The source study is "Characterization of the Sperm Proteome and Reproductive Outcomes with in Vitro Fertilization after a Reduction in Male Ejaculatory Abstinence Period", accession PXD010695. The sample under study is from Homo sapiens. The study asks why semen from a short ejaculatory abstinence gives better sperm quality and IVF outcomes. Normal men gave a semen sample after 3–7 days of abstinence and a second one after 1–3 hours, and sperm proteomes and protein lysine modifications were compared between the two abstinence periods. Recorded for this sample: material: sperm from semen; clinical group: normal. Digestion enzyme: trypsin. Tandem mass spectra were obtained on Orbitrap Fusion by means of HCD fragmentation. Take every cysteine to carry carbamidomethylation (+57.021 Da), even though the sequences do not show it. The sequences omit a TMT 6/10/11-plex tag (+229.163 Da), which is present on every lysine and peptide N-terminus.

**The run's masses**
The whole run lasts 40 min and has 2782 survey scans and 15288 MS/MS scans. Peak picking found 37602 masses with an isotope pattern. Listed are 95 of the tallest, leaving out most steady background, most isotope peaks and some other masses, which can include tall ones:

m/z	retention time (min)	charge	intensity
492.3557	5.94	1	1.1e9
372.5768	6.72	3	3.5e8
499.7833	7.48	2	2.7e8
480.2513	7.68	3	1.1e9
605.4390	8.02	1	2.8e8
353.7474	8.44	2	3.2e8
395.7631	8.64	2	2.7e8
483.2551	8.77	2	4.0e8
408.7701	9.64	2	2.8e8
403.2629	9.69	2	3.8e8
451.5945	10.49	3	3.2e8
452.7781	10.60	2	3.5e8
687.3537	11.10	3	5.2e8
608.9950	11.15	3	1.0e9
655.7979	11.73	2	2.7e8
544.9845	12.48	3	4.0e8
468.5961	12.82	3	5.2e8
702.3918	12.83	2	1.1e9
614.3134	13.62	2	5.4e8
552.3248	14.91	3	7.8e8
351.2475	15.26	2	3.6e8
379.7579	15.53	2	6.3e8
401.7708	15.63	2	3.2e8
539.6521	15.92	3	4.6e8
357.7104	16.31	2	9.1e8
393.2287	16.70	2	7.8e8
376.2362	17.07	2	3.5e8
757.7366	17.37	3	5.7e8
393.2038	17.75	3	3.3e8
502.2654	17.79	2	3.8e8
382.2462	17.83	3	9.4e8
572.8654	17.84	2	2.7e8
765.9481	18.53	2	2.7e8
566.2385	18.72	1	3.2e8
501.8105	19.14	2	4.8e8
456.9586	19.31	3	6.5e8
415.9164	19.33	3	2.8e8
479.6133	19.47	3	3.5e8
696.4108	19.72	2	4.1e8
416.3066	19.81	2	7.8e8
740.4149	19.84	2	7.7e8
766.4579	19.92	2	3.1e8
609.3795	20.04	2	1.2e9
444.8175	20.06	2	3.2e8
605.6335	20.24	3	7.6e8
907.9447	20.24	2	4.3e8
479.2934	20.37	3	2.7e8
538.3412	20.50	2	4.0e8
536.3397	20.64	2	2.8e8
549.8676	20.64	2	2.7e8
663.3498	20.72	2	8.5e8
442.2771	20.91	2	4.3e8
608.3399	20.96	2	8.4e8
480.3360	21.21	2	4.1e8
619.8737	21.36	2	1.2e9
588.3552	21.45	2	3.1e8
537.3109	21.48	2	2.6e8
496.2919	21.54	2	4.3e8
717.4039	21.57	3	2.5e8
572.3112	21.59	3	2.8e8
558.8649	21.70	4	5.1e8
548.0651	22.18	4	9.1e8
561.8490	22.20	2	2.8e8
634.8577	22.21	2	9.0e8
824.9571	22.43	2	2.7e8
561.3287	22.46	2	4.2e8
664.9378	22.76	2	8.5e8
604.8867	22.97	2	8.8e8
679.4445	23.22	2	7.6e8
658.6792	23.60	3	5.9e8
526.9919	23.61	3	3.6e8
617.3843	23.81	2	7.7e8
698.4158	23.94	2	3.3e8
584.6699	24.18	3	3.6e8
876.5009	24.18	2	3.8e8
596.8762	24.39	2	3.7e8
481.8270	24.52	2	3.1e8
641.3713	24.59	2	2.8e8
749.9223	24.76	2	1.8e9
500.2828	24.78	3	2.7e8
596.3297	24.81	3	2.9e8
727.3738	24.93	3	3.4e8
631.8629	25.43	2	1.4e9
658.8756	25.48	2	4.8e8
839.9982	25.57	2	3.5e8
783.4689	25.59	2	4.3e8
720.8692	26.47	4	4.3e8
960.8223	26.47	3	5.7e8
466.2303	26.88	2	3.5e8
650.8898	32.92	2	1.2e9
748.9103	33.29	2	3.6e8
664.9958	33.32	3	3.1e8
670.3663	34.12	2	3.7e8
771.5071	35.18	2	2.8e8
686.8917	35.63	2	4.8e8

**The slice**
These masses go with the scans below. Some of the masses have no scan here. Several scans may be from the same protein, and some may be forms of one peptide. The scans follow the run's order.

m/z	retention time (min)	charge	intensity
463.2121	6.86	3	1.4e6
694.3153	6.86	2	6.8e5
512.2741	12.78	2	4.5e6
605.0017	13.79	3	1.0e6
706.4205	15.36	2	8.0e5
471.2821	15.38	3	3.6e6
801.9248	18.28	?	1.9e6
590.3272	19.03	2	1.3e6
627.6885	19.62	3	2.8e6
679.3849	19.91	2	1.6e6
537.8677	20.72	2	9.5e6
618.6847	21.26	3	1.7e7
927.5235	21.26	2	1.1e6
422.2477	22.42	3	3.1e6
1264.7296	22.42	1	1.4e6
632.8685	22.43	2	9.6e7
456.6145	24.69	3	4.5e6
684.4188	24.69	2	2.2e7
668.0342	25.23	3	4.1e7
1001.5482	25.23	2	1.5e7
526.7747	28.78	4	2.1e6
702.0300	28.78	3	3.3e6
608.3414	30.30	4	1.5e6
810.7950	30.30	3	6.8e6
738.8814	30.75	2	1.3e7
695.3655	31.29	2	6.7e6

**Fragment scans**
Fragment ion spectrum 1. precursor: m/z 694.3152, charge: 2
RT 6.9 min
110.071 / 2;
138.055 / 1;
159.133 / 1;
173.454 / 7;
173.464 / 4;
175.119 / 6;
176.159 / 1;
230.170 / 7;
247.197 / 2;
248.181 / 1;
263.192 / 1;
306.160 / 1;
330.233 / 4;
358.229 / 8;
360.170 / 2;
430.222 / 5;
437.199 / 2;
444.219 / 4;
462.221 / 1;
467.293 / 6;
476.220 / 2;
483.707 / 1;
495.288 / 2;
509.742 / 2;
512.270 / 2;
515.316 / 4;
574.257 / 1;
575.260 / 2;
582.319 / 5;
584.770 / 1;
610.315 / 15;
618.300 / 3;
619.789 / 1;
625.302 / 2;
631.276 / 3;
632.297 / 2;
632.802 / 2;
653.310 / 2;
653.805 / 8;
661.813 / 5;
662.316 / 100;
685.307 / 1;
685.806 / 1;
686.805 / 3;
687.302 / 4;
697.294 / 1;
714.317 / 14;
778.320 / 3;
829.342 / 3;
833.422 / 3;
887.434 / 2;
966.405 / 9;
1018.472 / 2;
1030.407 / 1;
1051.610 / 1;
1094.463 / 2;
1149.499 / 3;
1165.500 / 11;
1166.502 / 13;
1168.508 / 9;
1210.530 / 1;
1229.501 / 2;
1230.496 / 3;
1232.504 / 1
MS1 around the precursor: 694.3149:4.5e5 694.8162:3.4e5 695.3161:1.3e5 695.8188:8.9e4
Assignments:
175.119	y1
306.160	y2
437.199	y3
574.257	y4
631.276	y5
778.320	y6
1030.407	y8
358.229	b1
495.288	b2
610.315	b3
476.220	b6^2
714.317	y6-CH4SO
829.342	y7-CH4SO
966.405	y8-CH4SO
887.434	b6-CH4SO
1018.472	b7-CH4SO
330.233	a1
467.293	a2
582.319	a3
662.316	precursor-CH4SO^2
685.307	precursor-H2O^2
685.806	precursor-NH3^2
110.071	immonium H
230.170	whole tag
Peptide: QHDM(+15.99)GHMMR - confident, 99%
Source protein: Fibronectin (FN1, P02751)

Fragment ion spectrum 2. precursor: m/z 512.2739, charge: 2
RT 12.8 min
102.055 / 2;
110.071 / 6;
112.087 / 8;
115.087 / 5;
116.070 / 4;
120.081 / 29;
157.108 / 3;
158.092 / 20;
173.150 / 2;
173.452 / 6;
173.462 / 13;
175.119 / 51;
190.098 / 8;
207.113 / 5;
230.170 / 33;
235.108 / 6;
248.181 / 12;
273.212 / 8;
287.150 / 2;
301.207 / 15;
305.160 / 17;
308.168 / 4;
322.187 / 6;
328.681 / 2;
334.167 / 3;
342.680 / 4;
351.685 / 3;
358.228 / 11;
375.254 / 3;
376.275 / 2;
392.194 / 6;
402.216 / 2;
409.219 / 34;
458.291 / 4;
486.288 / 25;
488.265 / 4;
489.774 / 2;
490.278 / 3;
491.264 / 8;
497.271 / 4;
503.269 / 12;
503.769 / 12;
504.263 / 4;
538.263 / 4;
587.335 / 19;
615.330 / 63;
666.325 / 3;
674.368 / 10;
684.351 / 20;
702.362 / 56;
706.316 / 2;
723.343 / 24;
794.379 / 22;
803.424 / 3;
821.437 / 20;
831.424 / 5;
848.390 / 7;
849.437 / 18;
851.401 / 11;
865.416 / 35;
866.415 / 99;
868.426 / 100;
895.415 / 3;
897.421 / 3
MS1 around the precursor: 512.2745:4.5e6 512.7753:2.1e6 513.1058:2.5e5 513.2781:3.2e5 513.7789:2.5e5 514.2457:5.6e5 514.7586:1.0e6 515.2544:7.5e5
Assignments:
175.119	y1
322.187	y2
409.219	y3
538.263	y4
666.325	y5
723.343	y6
301.207	b1
358.228	b2
486.288	b3
615.330	b4
702.362	b5
849.437	b6
157.108	y1-H2O
158.092	y1-NH3
305.160	y2-NH3
392.194	y3-NH3
706.316	y6-NH3
684.351	b5-H2O
831.424	b6-H2O
273.212	a1
458.291	a3
587.335	a4
674.368	a5
821.437	a6
503.269	precursor-H2O^2
207.113	int(SF-CO)
235.108	int(SF)
102.055	immonium E
112.087	immonium R-NH3
120.081	immonium F
230.170	whole tag
503.769	precursor-H2O^2 iso1
Peptide: AGQESFR - confident, 99%
Source protein: Ras-related protein Rab-2A (RAB2A, P61019) (or a close relative)

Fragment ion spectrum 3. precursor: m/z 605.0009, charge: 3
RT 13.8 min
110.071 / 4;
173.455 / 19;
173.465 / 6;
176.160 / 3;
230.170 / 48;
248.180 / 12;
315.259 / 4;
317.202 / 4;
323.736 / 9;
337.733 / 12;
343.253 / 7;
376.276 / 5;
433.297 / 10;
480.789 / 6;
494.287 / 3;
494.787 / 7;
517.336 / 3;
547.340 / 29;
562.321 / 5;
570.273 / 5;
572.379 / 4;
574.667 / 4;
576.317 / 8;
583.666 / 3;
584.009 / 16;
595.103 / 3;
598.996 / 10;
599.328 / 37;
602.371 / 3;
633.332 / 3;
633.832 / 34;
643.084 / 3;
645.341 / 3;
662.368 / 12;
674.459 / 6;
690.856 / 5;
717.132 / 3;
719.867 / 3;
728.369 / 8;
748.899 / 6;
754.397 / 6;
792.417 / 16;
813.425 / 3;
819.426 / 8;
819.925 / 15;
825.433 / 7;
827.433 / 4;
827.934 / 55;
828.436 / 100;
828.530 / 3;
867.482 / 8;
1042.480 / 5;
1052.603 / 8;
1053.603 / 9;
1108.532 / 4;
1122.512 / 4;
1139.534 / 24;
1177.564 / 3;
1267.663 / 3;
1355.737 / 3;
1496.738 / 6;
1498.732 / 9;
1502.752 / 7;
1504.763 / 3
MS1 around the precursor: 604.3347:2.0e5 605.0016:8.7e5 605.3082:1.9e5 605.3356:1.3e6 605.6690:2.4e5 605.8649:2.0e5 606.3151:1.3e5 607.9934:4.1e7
Assignments:
376.276	y1
433.297	y2
547.340	y3
662.368	y4
825.433	y5
1042.480	y7
1139.534	y8
570.273	y8^2
748.899	y9^2
317.202	b1
674.459	b2
337.733	b2^2
828.530	b4
494.787	b5^2
576.317	b6^2
633.832	b7^2
690.856	b8^2
645.341	y4-NH3
1122.512	y8-NH3
598.996	precursor-H2O^3
599.328	precursor-NH3^3
230.170	whole tag
Peptide: SKPGCYDNGK - confident, 99%
Source protein: Fibronectin (FN1, P02751)

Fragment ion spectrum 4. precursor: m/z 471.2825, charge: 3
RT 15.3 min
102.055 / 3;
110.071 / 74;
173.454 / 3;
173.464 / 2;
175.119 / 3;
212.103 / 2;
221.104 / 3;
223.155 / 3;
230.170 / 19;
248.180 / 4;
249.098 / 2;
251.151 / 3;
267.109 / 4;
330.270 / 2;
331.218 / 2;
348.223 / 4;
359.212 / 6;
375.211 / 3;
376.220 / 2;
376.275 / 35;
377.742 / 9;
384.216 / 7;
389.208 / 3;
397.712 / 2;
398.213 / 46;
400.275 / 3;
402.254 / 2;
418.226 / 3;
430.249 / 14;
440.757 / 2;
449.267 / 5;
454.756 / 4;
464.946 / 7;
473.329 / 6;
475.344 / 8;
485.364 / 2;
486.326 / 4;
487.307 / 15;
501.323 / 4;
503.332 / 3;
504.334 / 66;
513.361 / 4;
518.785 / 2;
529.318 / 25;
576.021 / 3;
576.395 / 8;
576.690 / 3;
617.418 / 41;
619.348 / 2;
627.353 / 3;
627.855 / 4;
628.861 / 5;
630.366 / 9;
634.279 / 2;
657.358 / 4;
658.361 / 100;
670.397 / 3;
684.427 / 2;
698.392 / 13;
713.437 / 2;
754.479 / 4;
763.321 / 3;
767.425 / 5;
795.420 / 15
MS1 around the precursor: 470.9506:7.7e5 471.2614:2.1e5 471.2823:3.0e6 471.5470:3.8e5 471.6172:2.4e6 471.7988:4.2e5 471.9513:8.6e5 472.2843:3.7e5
Assignments:
376.275	y1
504.334	y2
617.418	y3
754.479	y4
377.742	y4^2
359.212	b1
430.249	b2
529.318	b3
658.361	b4
795.420	b5
398.213	b5^2
454.756	b6^2
518.785	b7^2
486.326	y2-H2O
487.307	y2-NH3
389.208	b5-H2O^2
331.218	a1
402.254	a2
501.323	a3
630.366	a4
767.425	a5
223.155	int(HL-CO)
249.098	int(EH-H2O)
251.151	int(HL)
267.109	int(EH)
102.055	immonium E
110.071	immonium H
230.170	whole tag
Peptide: EAVEHLQK - confident, 99%
Source protein: Apolipoprotein A-IV (APOA4, P06727)

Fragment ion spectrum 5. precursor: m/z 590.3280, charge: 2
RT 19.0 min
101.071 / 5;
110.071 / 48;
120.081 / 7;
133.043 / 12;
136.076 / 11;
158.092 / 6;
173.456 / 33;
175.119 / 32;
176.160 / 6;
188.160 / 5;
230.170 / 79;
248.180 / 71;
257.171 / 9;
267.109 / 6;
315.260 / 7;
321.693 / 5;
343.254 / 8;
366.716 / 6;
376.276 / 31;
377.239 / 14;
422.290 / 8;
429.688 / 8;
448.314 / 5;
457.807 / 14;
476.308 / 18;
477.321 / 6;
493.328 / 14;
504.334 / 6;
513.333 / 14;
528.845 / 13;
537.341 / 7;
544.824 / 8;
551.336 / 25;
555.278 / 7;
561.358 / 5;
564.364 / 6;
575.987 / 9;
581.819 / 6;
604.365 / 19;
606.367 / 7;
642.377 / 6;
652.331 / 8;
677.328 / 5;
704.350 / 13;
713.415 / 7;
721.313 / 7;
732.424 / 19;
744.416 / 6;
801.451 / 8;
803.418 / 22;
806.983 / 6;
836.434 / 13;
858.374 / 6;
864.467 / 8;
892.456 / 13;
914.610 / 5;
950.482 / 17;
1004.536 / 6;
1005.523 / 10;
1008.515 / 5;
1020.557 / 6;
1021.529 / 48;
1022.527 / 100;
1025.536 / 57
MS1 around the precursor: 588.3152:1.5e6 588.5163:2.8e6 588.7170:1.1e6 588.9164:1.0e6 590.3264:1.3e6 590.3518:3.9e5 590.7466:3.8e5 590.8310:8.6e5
Assignments:
175.119	y1
704.350	y5
803.418	y6
377.239	b1
476.308	b2
604.365	b3
732.424	b4
892.456	b5
158.092	y1-NH3
448.314	a2
581.819	precursor-NH3^2
101.071	immonium Q
120.081	immonium F
133.043	immonium C(cam)
230.170	whole tag
Peptide: FVQQCIR - confident, 99%
Source protein: Rho GTPase-activating protein 27 (ARHGAP27, Q6ZUM4)

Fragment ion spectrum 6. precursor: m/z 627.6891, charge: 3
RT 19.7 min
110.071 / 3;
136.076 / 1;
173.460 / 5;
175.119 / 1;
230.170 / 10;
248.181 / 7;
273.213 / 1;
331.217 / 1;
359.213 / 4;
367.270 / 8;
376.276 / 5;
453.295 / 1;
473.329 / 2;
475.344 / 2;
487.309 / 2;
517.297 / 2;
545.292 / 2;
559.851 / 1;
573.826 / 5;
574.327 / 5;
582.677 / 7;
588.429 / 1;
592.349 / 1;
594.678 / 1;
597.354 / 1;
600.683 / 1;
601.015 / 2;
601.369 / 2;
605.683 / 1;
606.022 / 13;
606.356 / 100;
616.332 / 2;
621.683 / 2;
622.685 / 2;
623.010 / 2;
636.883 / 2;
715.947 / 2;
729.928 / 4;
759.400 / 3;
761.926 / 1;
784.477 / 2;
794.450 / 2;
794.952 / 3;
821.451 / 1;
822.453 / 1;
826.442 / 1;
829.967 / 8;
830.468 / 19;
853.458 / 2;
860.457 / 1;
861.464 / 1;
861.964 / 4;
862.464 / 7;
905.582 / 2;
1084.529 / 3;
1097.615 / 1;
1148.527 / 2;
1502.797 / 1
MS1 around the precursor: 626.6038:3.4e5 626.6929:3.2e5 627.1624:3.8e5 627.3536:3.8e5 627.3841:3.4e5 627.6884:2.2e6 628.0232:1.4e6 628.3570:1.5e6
Assignments:
376.276	y1
367.270	y2^2
905.582	y4
453.295	y4^2
559.851	y6^2
761.926	y9^2
359.213	b1
545.292	b2
616.332	b3
1148.527	b8
729.928	y9-CH4SO^2
1084.529	b8-CH4SO
331.217	a1
517.297	a2
606.356	precursor-CH4SO^3
621.683	precursor-H2O^3
230.170	whole tag
Peptide: EWAM(+15.99)NVGDKK - fairly confident, 90%
Source protein: Catechol O-methyltransferase (COMT, P21964)

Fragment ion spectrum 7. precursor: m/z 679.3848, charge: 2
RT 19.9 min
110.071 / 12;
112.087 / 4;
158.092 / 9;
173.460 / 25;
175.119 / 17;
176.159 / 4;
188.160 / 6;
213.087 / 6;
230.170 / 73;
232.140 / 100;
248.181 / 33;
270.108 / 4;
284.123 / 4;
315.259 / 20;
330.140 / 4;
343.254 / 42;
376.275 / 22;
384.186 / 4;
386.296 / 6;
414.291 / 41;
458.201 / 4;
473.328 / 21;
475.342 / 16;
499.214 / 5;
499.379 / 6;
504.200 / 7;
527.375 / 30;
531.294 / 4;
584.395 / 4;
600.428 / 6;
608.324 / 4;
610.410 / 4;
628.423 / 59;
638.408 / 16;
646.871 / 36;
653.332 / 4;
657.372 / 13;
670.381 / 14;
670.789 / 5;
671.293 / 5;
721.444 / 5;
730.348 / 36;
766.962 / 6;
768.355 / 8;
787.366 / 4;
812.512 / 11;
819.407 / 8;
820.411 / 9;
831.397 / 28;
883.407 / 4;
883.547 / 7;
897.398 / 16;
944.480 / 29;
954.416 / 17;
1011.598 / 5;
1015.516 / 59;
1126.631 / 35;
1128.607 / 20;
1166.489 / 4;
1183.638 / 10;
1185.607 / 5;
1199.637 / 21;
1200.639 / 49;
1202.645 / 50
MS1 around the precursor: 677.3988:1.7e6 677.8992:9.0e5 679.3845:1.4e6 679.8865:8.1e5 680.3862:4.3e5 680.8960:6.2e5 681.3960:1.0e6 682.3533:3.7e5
Assignments:
175.119	y1
232.140	y2
730.348	y7
831.397	y8
944.480	y9
1015.516	y10
343.254	b1
414.291	b2
527.375	b3
628.423	b4
812.512	b6
883.547	b7
1011.598	b8
1126.631	b9
158.092	y1-NH3
330.140	y3-NH3
458.201	y4-NH3
610.410	b4-H2O
315.259	a1
386.296	a2
499.379	a3
600.428	a4
670.381	precursor-H2O^2
384.186	int(PSAQ)
499.214	int(PSAQD)
112.087	immonium R-NH3
230.170	whole tag
Peptide: LALTPSAQDGR - confident, 99%
Source protein: Uncharacterized protein C16orf95 (C16orf95, Q9H693)

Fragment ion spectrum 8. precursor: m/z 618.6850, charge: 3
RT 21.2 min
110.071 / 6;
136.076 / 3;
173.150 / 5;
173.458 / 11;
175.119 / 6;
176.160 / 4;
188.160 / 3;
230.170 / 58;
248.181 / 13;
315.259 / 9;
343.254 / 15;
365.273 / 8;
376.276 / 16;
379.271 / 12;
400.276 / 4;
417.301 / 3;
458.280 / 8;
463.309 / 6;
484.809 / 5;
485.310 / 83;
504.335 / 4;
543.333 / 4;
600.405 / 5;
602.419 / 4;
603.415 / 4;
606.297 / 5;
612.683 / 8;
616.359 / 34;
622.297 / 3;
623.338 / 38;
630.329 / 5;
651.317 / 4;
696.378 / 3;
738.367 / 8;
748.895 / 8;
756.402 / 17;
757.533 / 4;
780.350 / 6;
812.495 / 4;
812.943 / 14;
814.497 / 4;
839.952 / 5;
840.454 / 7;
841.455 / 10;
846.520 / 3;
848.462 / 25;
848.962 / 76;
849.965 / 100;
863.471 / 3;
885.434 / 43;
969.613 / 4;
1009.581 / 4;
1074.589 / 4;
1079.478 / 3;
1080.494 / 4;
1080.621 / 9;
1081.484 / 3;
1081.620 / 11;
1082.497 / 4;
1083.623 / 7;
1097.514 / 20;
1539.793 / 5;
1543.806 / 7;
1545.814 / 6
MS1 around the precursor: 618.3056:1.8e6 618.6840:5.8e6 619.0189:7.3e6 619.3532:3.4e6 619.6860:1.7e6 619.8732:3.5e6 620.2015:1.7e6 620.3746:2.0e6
Assignments:
376.276	y1
463.309	y2
623.338	y3
738.367	y4
885.434	y5
1097.514	y7
756.402	y9^2
343.254	b1
400.276	b2
757.533	b3
379.271	b3^2
969.613	b5
485.310	b5^2
616.359	b7^2
696.378	b8^2
1080.494	y7-NH3
315.259	a1
612.683	precursor-H2O^3
230.170	whole tag
Peptide: LGKPDFDCSK - confident, 99%
Source protein: FAD-linked sulfhydryl oxidase ALR (GFER, P55789)

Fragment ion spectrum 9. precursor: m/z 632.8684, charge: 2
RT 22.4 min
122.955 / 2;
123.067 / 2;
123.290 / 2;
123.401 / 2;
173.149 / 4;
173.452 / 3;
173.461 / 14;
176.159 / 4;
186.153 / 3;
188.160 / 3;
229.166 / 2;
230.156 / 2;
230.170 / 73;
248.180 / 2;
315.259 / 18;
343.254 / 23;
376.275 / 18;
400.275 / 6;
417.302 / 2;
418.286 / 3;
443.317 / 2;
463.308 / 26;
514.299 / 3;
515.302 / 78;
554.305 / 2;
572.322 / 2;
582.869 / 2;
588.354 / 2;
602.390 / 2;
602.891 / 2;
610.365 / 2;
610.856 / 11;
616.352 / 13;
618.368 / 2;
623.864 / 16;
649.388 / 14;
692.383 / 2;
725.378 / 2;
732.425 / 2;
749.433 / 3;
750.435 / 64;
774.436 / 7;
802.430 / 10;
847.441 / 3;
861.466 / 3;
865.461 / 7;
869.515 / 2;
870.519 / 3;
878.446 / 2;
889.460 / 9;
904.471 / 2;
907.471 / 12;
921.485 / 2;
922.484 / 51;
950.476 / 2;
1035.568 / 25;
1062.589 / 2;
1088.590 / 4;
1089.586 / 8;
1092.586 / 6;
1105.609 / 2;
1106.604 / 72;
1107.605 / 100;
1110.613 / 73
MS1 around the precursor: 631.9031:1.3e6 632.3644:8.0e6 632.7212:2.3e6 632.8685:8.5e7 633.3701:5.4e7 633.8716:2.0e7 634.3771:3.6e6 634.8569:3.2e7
Assignments:
376.275	y1
463.308	y2
649.388	y3
750.435	y4
865.461	y5
922.484	y6
343.254	b1
400.275	b2
515.302	b3
616.352	b4
802.430	b5
889.460	b6
732.425	y4-H2O
904.471	y6-H2O
315.259	a1
588.354	a4
774.436	a5
861.466	a6
623.864	precursor-H2O^2
230.170	whole tag
Peptide: IGDTWSK - confident, 99%
Source protein: Fibronectin (FN1, P02751)

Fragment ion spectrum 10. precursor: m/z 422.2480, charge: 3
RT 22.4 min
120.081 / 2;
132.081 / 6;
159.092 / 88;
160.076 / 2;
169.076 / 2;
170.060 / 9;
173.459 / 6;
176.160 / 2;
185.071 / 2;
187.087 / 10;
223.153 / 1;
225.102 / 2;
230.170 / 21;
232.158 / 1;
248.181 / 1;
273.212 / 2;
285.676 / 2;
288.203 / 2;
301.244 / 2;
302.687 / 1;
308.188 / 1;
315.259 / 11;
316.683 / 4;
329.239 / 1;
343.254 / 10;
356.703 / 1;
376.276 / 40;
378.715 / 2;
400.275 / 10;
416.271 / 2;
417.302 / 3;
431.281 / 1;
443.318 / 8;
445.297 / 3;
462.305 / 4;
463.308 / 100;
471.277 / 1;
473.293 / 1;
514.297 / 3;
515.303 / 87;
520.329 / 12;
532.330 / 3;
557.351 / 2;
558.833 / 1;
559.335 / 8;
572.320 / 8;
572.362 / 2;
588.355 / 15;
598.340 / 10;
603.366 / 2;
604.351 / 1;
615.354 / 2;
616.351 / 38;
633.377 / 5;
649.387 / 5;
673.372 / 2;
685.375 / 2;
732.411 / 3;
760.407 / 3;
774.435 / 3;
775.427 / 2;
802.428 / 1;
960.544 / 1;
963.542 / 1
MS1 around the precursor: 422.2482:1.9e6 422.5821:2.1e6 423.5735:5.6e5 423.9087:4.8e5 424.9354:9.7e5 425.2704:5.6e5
Same neutral mass as scan 9, at another charge and at about the same time. The peaks in common include scan 9's b1, b2, b3, b4, b5, y1, y2 and y3.
Assignments:
376.276	y1
463.308	y2
232.158	y2^2
649.387	y3
343.254	b1
400.275	b2
515.303	b3
616.351	b4
802.428	b5
445.297	y2-H2O
223.153	y2-H2O^2
316.683	y3-NH3^2
598.340	b4-H2O
315.259	a1
588.355	a4
774.435	a5
159.092	immonium W
230.170	whole tag
Peptide: IGDTWSK - confident, 98%
Source protein: Fibronectin (FN1, P02751)

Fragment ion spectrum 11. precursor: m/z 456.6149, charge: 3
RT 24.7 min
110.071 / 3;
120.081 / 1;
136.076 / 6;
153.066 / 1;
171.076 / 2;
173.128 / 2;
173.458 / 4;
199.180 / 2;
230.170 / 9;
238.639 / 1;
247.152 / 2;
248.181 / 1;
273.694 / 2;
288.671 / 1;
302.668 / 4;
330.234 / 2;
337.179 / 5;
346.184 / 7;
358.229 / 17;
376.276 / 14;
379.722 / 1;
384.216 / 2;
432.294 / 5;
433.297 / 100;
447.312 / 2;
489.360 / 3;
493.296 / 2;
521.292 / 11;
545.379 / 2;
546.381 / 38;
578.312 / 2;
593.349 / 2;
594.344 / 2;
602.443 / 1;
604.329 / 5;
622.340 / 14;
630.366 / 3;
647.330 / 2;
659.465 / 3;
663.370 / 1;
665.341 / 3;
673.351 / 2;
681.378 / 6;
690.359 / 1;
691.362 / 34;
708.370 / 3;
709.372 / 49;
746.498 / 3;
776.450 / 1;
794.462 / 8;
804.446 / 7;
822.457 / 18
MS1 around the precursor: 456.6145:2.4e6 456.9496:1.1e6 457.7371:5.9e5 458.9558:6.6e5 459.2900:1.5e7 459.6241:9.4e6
Assignments:
376.276	y1
433.297	y2
546.381	y3
273.694	y3^2
659.465	y4
330.234	y4^2
746.498	y5
358.229	b1
521.292	b2
622.340	b3
709.372	b4
822.457	b5
604.329	b3-H2O
691.362	b4-H2O
804.446	b5-H2O
493.296	a2
594.344	a3
681.378	a4
794.462	a5
136.076	immonium Y
230.170	whole tag
Peptide: QYTSLLGK - confident, 99%
Source protein: Diablo IAP-binding mitochondrial protein (DIABLO, Q9NR28)

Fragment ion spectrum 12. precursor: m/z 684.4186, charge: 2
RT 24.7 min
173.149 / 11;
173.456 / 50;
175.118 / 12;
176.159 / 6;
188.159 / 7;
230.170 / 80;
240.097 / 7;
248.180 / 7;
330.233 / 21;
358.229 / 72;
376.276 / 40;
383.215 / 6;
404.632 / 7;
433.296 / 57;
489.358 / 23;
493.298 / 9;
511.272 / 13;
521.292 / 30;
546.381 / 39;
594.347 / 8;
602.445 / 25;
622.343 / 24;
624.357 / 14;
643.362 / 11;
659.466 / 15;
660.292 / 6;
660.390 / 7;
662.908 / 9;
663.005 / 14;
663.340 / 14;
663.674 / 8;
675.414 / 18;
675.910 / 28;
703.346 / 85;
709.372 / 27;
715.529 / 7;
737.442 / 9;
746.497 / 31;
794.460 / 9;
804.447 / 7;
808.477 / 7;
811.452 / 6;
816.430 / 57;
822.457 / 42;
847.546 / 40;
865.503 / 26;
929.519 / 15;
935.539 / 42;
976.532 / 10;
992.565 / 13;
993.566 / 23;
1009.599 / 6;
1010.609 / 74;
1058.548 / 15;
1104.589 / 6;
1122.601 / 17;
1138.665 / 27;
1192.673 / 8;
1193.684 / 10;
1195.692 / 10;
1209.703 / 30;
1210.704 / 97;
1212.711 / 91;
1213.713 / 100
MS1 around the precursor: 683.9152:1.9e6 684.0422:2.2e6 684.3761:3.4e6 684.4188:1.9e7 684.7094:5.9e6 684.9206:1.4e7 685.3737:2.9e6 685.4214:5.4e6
Same neutral mass as scan 11, at another charge and at about the same time. Recurring here: that scan's b4, b5, y1, y2, y3, y4, y4^2 and y5.
Assignments:
376.276	y1
433.296	y2
546.381	y3
659.466	y4
330.233	y4^2
746.497	y5
847.546	y6
1010.609	y7
358.229	b1
521.292	b2
622.343	b3
709.372	b4
822.457	b5
935.539	b6
992.565	b7
804.447	b5-H2O
493.298	a2
594.347	a3
794.460	a5
675.414	precursor-H2O^2
675.910	precursor-NH3^2
230.170	whole tag
Peptide: QYTSLLGK - confident, 99%
Source protein: Diablo IAP-binding mitochondrial protein (DIABLO, Q9NR28)

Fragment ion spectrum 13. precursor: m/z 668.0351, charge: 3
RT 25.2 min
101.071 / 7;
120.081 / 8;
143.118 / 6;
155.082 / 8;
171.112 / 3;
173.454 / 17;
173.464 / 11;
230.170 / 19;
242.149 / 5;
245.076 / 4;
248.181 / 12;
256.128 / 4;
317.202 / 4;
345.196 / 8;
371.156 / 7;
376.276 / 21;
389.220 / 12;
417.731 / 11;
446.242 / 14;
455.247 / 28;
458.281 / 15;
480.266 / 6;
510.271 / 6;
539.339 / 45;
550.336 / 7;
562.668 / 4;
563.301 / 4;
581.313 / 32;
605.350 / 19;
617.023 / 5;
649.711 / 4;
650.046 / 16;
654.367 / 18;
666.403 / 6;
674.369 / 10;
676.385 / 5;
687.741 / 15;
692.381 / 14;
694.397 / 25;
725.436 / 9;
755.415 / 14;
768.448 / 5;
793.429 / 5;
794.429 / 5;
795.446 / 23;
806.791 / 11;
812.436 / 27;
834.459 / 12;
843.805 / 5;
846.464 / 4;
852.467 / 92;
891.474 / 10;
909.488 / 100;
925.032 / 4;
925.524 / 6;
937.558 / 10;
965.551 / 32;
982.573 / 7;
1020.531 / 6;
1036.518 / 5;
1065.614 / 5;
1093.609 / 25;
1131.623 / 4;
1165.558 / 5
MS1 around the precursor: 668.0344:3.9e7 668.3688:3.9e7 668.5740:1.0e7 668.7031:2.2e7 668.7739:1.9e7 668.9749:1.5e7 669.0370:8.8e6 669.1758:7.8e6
Assignments:
376.276	y1
539.339	y2
654.367	y3
755.415	y4
812.436	y5
909.488	y6
455.247	y6^2
317.202	b1
480.266	b2
581.313	b3
694.397	b4
795.446	b5
852.467	b6
965.551	b7
1093.609	b8
794.429	y5-H2O
891.474	y6-H2O
446.242	y6-H2O^2
510.271	y7-H2O^2
563.301	b3-H2O
676.385	b4-H2O
834.459	b6-H2O
666.403	a4
937.558	a7
1065.614	a8
143.118	int(GL-CO)
155.082	int(PG)
171.112	int(GL)
242.149	int(LQ)
256.128	int(PGT)
371.156	int(PGTD)
101.071	immonium Q
230.170	whole tag
Peptide: SYTITGLQPGTDYK - confident, 99%
Source protein: Fibronectin (FN1, P02751)

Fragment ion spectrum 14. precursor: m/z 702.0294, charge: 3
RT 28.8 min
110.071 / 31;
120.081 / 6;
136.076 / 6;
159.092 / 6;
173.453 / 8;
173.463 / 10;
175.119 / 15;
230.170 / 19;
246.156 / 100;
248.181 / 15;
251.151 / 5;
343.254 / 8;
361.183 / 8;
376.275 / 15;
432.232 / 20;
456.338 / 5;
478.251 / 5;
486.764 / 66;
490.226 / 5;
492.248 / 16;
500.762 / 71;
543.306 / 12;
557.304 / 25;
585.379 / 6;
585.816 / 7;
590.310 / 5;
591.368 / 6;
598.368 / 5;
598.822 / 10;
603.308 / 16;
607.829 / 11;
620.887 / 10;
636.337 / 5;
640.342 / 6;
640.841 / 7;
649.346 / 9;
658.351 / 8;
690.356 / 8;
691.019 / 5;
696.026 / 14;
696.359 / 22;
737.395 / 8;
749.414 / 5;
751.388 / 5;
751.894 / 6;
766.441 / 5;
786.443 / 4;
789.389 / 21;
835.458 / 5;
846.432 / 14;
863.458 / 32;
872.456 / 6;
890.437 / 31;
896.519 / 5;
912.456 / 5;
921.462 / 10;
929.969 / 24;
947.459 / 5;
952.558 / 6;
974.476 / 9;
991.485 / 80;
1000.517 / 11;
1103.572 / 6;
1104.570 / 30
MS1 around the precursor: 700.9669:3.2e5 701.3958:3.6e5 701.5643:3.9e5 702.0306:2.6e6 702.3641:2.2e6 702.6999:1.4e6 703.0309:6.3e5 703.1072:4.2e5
Assignments:
175.119	y1
246.156	y2
361.183	y3
490.226	y4
603.308	y5
789.389	y6
890.437	y7
991.485	y8
1104.570	y9
251.151	b2^2
749.414	b4
863.458	b5
432.232	b5^2
1000.517	b6
500.762	b6^2
557.304	b7^2
607.829	b8^2
658.351	b9^2
751.388	b10^2
872.456	b12^2
929.969	b13^2
846.432	b5-NH3
492.248	b6-NH3^2
598.822	b8-H2O^2
649.346	b9-H2O^2
921.462	b13-NH3^2
835.458	a5
696.026	precursor-H2O^3
696.359	precursor-NH3^3
110.071	immonium H
120.081	immonium F
159.092	immonium W
230.170	whole tag
751.894	b10^2 iso1
Peptide: RDTFNHLTTWLEDAR - confident, 99%
Source protein: Ras-related protein Rab-2A (RAB2A, P61019)

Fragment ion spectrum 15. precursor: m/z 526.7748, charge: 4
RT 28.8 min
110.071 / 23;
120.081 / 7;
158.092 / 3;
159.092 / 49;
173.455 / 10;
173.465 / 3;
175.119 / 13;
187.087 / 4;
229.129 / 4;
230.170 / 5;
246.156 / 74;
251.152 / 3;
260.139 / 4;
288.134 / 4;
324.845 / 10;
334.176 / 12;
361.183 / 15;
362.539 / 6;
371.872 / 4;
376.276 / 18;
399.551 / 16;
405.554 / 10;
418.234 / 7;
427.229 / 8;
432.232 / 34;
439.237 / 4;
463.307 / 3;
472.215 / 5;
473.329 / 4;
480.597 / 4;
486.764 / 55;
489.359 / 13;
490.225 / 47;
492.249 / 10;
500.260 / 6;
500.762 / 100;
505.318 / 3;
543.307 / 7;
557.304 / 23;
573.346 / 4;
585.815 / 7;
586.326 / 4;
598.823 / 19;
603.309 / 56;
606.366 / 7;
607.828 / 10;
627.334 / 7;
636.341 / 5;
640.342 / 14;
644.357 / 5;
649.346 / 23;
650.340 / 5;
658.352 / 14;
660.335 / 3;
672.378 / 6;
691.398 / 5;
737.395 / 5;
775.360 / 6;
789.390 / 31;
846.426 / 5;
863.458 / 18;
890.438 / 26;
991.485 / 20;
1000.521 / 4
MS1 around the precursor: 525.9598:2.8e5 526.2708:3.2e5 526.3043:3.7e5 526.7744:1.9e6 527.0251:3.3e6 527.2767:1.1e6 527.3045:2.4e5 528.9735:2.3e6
Same neutral mass as scan 14, in a different charge state and at about the same time. Recurring here: scan 14's y1, y2, y3, y4, y5, y6, y7 and y8.
Assignments:
175.119	y1
246.156	y2
361.183	y3
490.225	y4
603.309	y5
789.390	y6
890.438	y7
991.485	y8
251.152	b2^2
863.458	b5
432.232	b5^2
1000.521	b6
500.762	b6^2
334.176	b6^3
557.304	b7^2
371.872	b7^3
607.828	b8^2
405.554	b8^3
658.352	b9^2
439.237	b9^3
158.092	y1-NH3
229.129	y2-NH3
472.215	y4-H2O
846.426	b5-NH3
492.249	b6-NH3^2
598.823	b8-H2O^2
649.346	b9-H2O^2
260.139	int(TW-CO)
288.134	int(TW)
110.071	immonium H
120.081	immonium F
159.092	immonium W
230.170	whole tag
Peptide: RDTFNHLTTWLEDAR - confident, 99%
Source protein: Ras-related protein Rab-2A (RAB2A, P61019)

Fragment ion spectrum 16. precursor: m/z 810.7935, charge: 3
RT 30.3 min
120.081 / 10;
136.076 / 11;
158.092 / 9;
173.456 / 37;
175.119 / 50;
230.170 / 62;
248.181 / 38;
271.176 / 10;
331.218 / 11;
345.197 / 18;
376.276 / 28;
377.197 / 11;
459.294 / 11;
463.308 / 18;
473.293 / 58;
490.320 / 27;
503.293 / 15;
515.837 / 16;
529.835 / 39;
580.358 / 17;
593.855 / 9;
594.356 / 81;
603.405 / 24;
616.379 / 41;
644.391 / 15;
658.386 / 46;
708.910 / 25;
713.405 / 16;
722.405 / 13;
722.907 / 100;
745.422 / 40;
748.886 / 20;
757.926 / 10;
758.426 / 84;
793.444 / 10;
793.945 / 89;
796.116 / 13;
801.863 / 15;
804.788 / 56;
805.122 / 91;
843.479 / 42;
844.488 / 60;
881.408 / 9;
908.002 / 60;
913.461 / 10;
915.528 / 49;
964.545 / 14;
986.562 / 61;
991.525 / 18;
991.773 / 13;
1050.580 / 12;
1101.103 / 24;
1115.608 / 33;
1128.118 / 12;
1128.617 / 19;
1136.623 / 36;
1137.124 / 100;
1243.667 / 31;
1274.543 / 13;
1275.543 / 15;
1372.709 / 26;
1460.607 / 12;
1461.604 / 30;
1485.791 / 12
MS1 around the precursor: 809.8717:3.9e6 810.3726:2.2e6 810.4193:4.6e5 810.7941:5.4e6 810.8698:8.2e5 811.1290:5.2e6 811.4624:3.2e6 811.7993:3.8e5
Assignments:
175.119	y1
503.293	y4
616.379	y5
745.422	y6
844.488	y7
915.528	y8
986.562	y9
1115.608	y10
1243.667	y11
1372.709	y12
1485.791	y13
1050.580	y16^2
331.218	b1
473.293	b4^2
529.835	b5^2
594.356	b6^2
658.386	b7^2
722.907	b8^2
758.426	b9^2
793.945	b10^2
843.479	b11^2
908.002	b12^2
964.545	b13^2
158.092	y1-NH3
271.176	y2-NH3
804.788	precursor-H2O^3
805.122	precursor-NH3^3
230.170	whole tag
Peptide: TQKEIEQEAAVELSQLR - confident, 99%
Source protein: Cytochrome b-c1 complex subunit Rieske, mitochondrial (UQCRFS1, P47985)

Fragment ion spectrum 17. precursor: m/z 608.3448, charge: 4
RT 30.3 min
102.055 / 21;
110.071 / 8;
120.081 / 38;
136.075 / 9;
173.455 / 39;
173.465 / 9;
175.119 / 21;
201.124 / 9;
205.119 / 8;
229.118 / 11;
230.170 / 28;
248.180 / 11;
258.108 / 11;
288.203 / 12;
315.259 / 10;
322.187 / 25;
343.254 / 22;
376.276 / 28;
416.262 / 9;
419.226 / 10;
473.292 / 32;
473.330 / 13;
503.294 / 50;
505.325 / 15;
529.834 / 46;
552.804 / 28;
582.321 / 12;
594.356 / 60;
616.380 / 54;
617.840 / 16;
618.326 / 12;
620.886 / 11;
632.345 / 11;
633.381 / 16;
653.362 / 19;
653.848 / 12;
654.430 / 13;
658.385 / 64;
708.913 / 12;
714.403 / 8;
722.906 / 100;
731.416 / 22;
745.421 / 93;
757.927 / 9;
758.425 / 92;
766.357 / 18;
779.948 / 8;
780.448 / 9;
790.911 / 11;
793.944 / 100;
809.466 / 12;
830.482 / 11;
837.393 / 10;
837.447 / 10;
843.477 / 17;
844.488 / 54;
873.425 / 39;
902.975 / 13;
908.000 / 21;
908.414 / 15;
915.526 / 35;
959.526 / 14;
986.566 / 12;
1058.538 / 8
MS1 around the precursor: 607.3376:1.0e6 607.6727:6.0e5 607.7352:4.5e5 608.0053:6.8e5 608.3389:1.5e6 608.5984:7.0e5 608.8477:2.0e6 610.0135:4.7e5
Same neutral mass as scan 16, in a different charge state and at about the same time. Recurring here: scan 16's b12^2, y1, y4, y5, y6, y7, y8 and y9.
Assignments:
175.119	y1
288.203	y2
416.262	y3
503.294	y4
616.380	y5
745.421	y6
844.488	y7
915.526	y8
986.566	y9
473.292	b4^2
529.834	b5^2
594.356	b6^2
658.385	b7^2
722.906	b8^2
758.425	b9^2
793.944	b10^2
843.477	b11^2
908.000	b12^2
201.124	int(LS)
229.118	int(VE)
258.108	int(EQ)
102.055	immonium E
230.170	whole tag
Peptide: TQKEIEQEAAVELSQLR - confident, 99%
Source protein: Cytochrome b-c1 complex subunit Rieske, mitochondrial (UQCRFS1, P47985)

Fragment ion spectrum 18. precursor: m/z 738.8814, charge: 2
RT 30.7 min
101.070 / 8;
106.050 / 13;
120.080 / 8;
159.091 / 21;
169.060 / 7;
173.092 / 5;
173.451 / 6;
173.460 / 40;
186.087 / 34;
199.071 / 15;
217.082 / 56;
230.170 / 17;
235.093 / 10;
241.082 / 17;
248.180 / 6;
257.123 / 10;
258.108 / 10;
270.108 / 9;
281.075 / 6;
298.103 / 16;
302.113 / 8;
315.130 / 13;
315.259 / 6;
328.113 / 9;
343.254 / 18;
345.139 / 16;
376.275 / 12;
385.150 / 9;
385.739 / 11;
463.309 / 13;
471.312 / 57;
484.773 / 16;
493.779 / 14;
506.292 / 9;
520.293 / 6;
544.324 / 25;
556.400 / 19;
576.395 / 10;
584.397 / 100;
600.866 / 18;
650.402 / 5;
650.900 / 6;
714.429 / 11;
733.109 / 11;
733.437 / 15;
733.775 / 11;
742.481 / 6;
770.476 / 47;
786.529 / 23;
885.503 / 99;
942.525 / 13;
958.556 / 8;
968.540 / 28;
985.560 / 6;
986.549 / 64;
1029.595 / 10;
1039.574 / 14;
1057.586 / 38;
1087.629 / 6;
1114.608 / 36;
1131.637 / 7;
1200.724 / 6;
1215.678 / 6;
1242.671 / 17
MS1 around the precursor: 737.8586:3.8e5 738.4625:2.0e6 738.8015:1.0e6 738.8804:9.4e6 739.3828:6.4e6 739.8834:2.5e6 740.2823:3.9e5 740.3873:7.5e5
Assignments:
106.050	y1
235.093	y2
343.254	b1
471.312	b2
584.397	b3
770.476	b4
885.503	b5
986.549	b6
1057.586	b7
1114.608	b8
1242.671	b9
217.082	y2-H2O
345.139	y3-H2O
968.540	b6-H2O
1039.574	b7-H2O
315.259	a1
556.400	a3
742.481	a4
958.556	a6
1029.595	a7
173.092	int(TA)
186.087	int(GQ)
257.123	int(AGQ)
258.108	int(QE)
302.113	int(WD)
315.130	int(GQE)
101.070	immonium Q
159.091	immonium W
230.170	whole tag
Peptide: LQIWDTAGQES - confident, 99%
Source protein: Ras-related protein Rab-2A (RAB2A, P61019) (or a close relative)

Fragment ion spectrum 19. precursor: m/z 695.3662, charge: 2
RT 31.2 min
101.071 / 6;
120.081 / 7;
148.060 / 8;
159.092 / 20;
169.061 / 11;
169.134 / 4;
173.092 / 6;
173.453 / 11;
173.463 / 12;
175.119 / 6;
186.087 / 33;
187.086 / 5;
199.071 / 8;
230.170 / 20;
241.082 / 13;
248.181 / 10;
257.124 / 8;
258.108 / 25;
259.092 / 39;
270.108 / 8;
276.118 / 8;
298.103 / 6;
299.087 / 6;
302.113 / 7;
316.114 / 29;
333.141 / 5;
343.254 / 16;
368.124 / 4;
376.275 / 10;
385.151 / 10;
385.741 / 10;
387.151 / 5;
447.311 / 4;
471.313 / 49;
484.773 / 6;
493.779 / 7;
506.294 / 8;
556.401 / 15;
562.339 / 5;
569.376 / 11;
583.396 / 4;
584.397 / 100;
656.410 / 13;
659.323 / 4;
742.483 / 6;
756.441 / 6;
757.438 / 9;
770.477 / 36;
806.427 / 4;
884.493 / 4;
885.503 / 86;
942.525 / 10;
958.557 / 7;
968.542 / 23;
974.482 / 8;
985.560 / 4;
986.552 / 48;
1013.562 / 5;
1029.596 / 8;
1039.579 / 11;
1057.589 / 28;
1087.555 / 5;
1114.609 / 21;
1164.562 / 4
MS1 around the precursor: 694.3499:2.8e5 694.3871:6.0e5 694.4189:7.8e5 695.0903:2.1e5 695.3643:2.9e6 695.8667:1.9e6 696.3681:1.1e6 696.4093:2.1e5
Compared with scan 18, this peptide measures about 87.03 Da lighter. Recurring here: that scan's b1, b2, b3, b4, b5, b6, b7 and b8. Moved by the same mass: that scan's y2 to 148.060 (y1 here).
Assignments:
148.060	y1
276.118	y2
333.141	y3
343.254	b1
471.313	b2
584.397	b3
770.477	b4
885.503	b5
986.552	b6
1057.589	b7
1114.609	b8
258.108	y2-H2O
259.092	y2-NH3
316.114	y3-NH3
387.151	y4-NH3
968.542	b6-H2O
1039.579	b7-H2O
556.401	a3
742.483	a4
958.557	a6
1029.596	a7
173.092	int(TA)
186.087	int(GQ)
257.124	int(AGQ)
302.113	int(WD)
101.071	immonium Q
159.092	immonium W
230.170	whole tag
Peptide: LQIWDTAGQE - leaning, 80%; or LQLWDTAGQE - doubtful, 15%
Source protein: Ras-related protein Rab-2A (RAB2A, P61019) (or a close relative)

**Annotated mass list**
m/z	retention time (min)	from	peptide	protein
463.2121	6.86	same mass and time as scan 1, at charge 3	QHDM(+15.99)GHMMR	FN1
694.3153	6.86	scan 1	QHDM(+15.99)GHMMR	FN1
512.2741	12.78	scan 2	AGQESFR	RAB2A (or a close relative)
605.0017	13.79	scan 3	SKPGCYDNGK	FN1
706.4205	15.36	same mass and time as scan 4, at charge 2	EAVEHLQK	APOA4
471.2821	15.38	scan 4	EAVEHLQK	APOA4
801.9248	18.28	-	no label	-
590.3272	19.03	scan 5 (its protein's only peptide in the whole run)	FVQQCIR	ARHGAP27 (rests on one peptide)
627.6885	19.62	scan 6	EWAM(+15.99)NVGDKK	COMT
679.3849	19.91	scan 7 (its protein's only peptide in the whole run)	LALTPSAQDGR	C16orf95 (rests on one peptide)
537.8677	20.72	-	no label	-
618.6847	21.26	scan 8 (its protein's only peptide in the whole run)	LGKPDFDCSK	GFER (rests on one peptide)
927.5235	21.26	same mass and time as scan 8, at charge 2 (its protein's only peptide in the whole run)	LGKPDFDCSK	GFER (rests on one peptide)
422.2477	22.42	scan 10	IGDTWSK	FN1
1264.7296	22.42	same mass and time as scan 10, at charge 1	IGDTWSK	FN1
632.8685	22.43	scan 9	IGDTWSK	FN1
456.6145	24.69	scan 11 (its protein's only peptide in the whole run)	QYTSLLGK	DIABLO (rests on one peptide)
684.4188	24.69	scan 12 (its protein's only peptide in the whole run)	QYTSLLGK	DIABLO (rests on one peptide)
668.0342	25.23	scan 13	SYTITGLQPGTDYK	FN1
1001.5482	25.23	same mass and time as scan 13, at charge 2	SYTITGLQPGTDYK	FN1
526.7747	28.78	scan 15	RDTFNHLTTWLEDAR	RAB2A
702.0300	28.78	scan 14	RDTFNHLTTWLEDAR	RAB2A
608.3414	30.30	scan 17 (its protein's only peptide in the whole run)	TQKEIEQEAAVELSQLR	UQCRFS1 (rests on one peptide)
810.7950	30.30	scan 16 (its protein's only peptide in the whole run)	TQKEIEQEAAVELSQLR	UQCRFS1 (rests on one peptide)
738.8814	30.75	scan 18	LQIWDTAGQES	RAB2A (or a close relative)
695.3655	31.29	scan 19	LQIWDTAGQE (I or L uncertain)	RAB2A (or a close relative)

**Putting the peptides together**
- Scans 1, 3, 9, 10 and 13: 4 peptides of Fibronectin (FN1, P02751). These scans cover residues 48-57, 242-248, 487-495 and 1958-1971 of its 2477 residues.
- Scans 2, 14, 15, 18 and 19: 4 peptides of Ras-related protein Rab-2A (RAB2A, P61019). These scans cover residues 57-69 and 91-105 of its 212 residues. 3 of the peptides could also come from a close relative.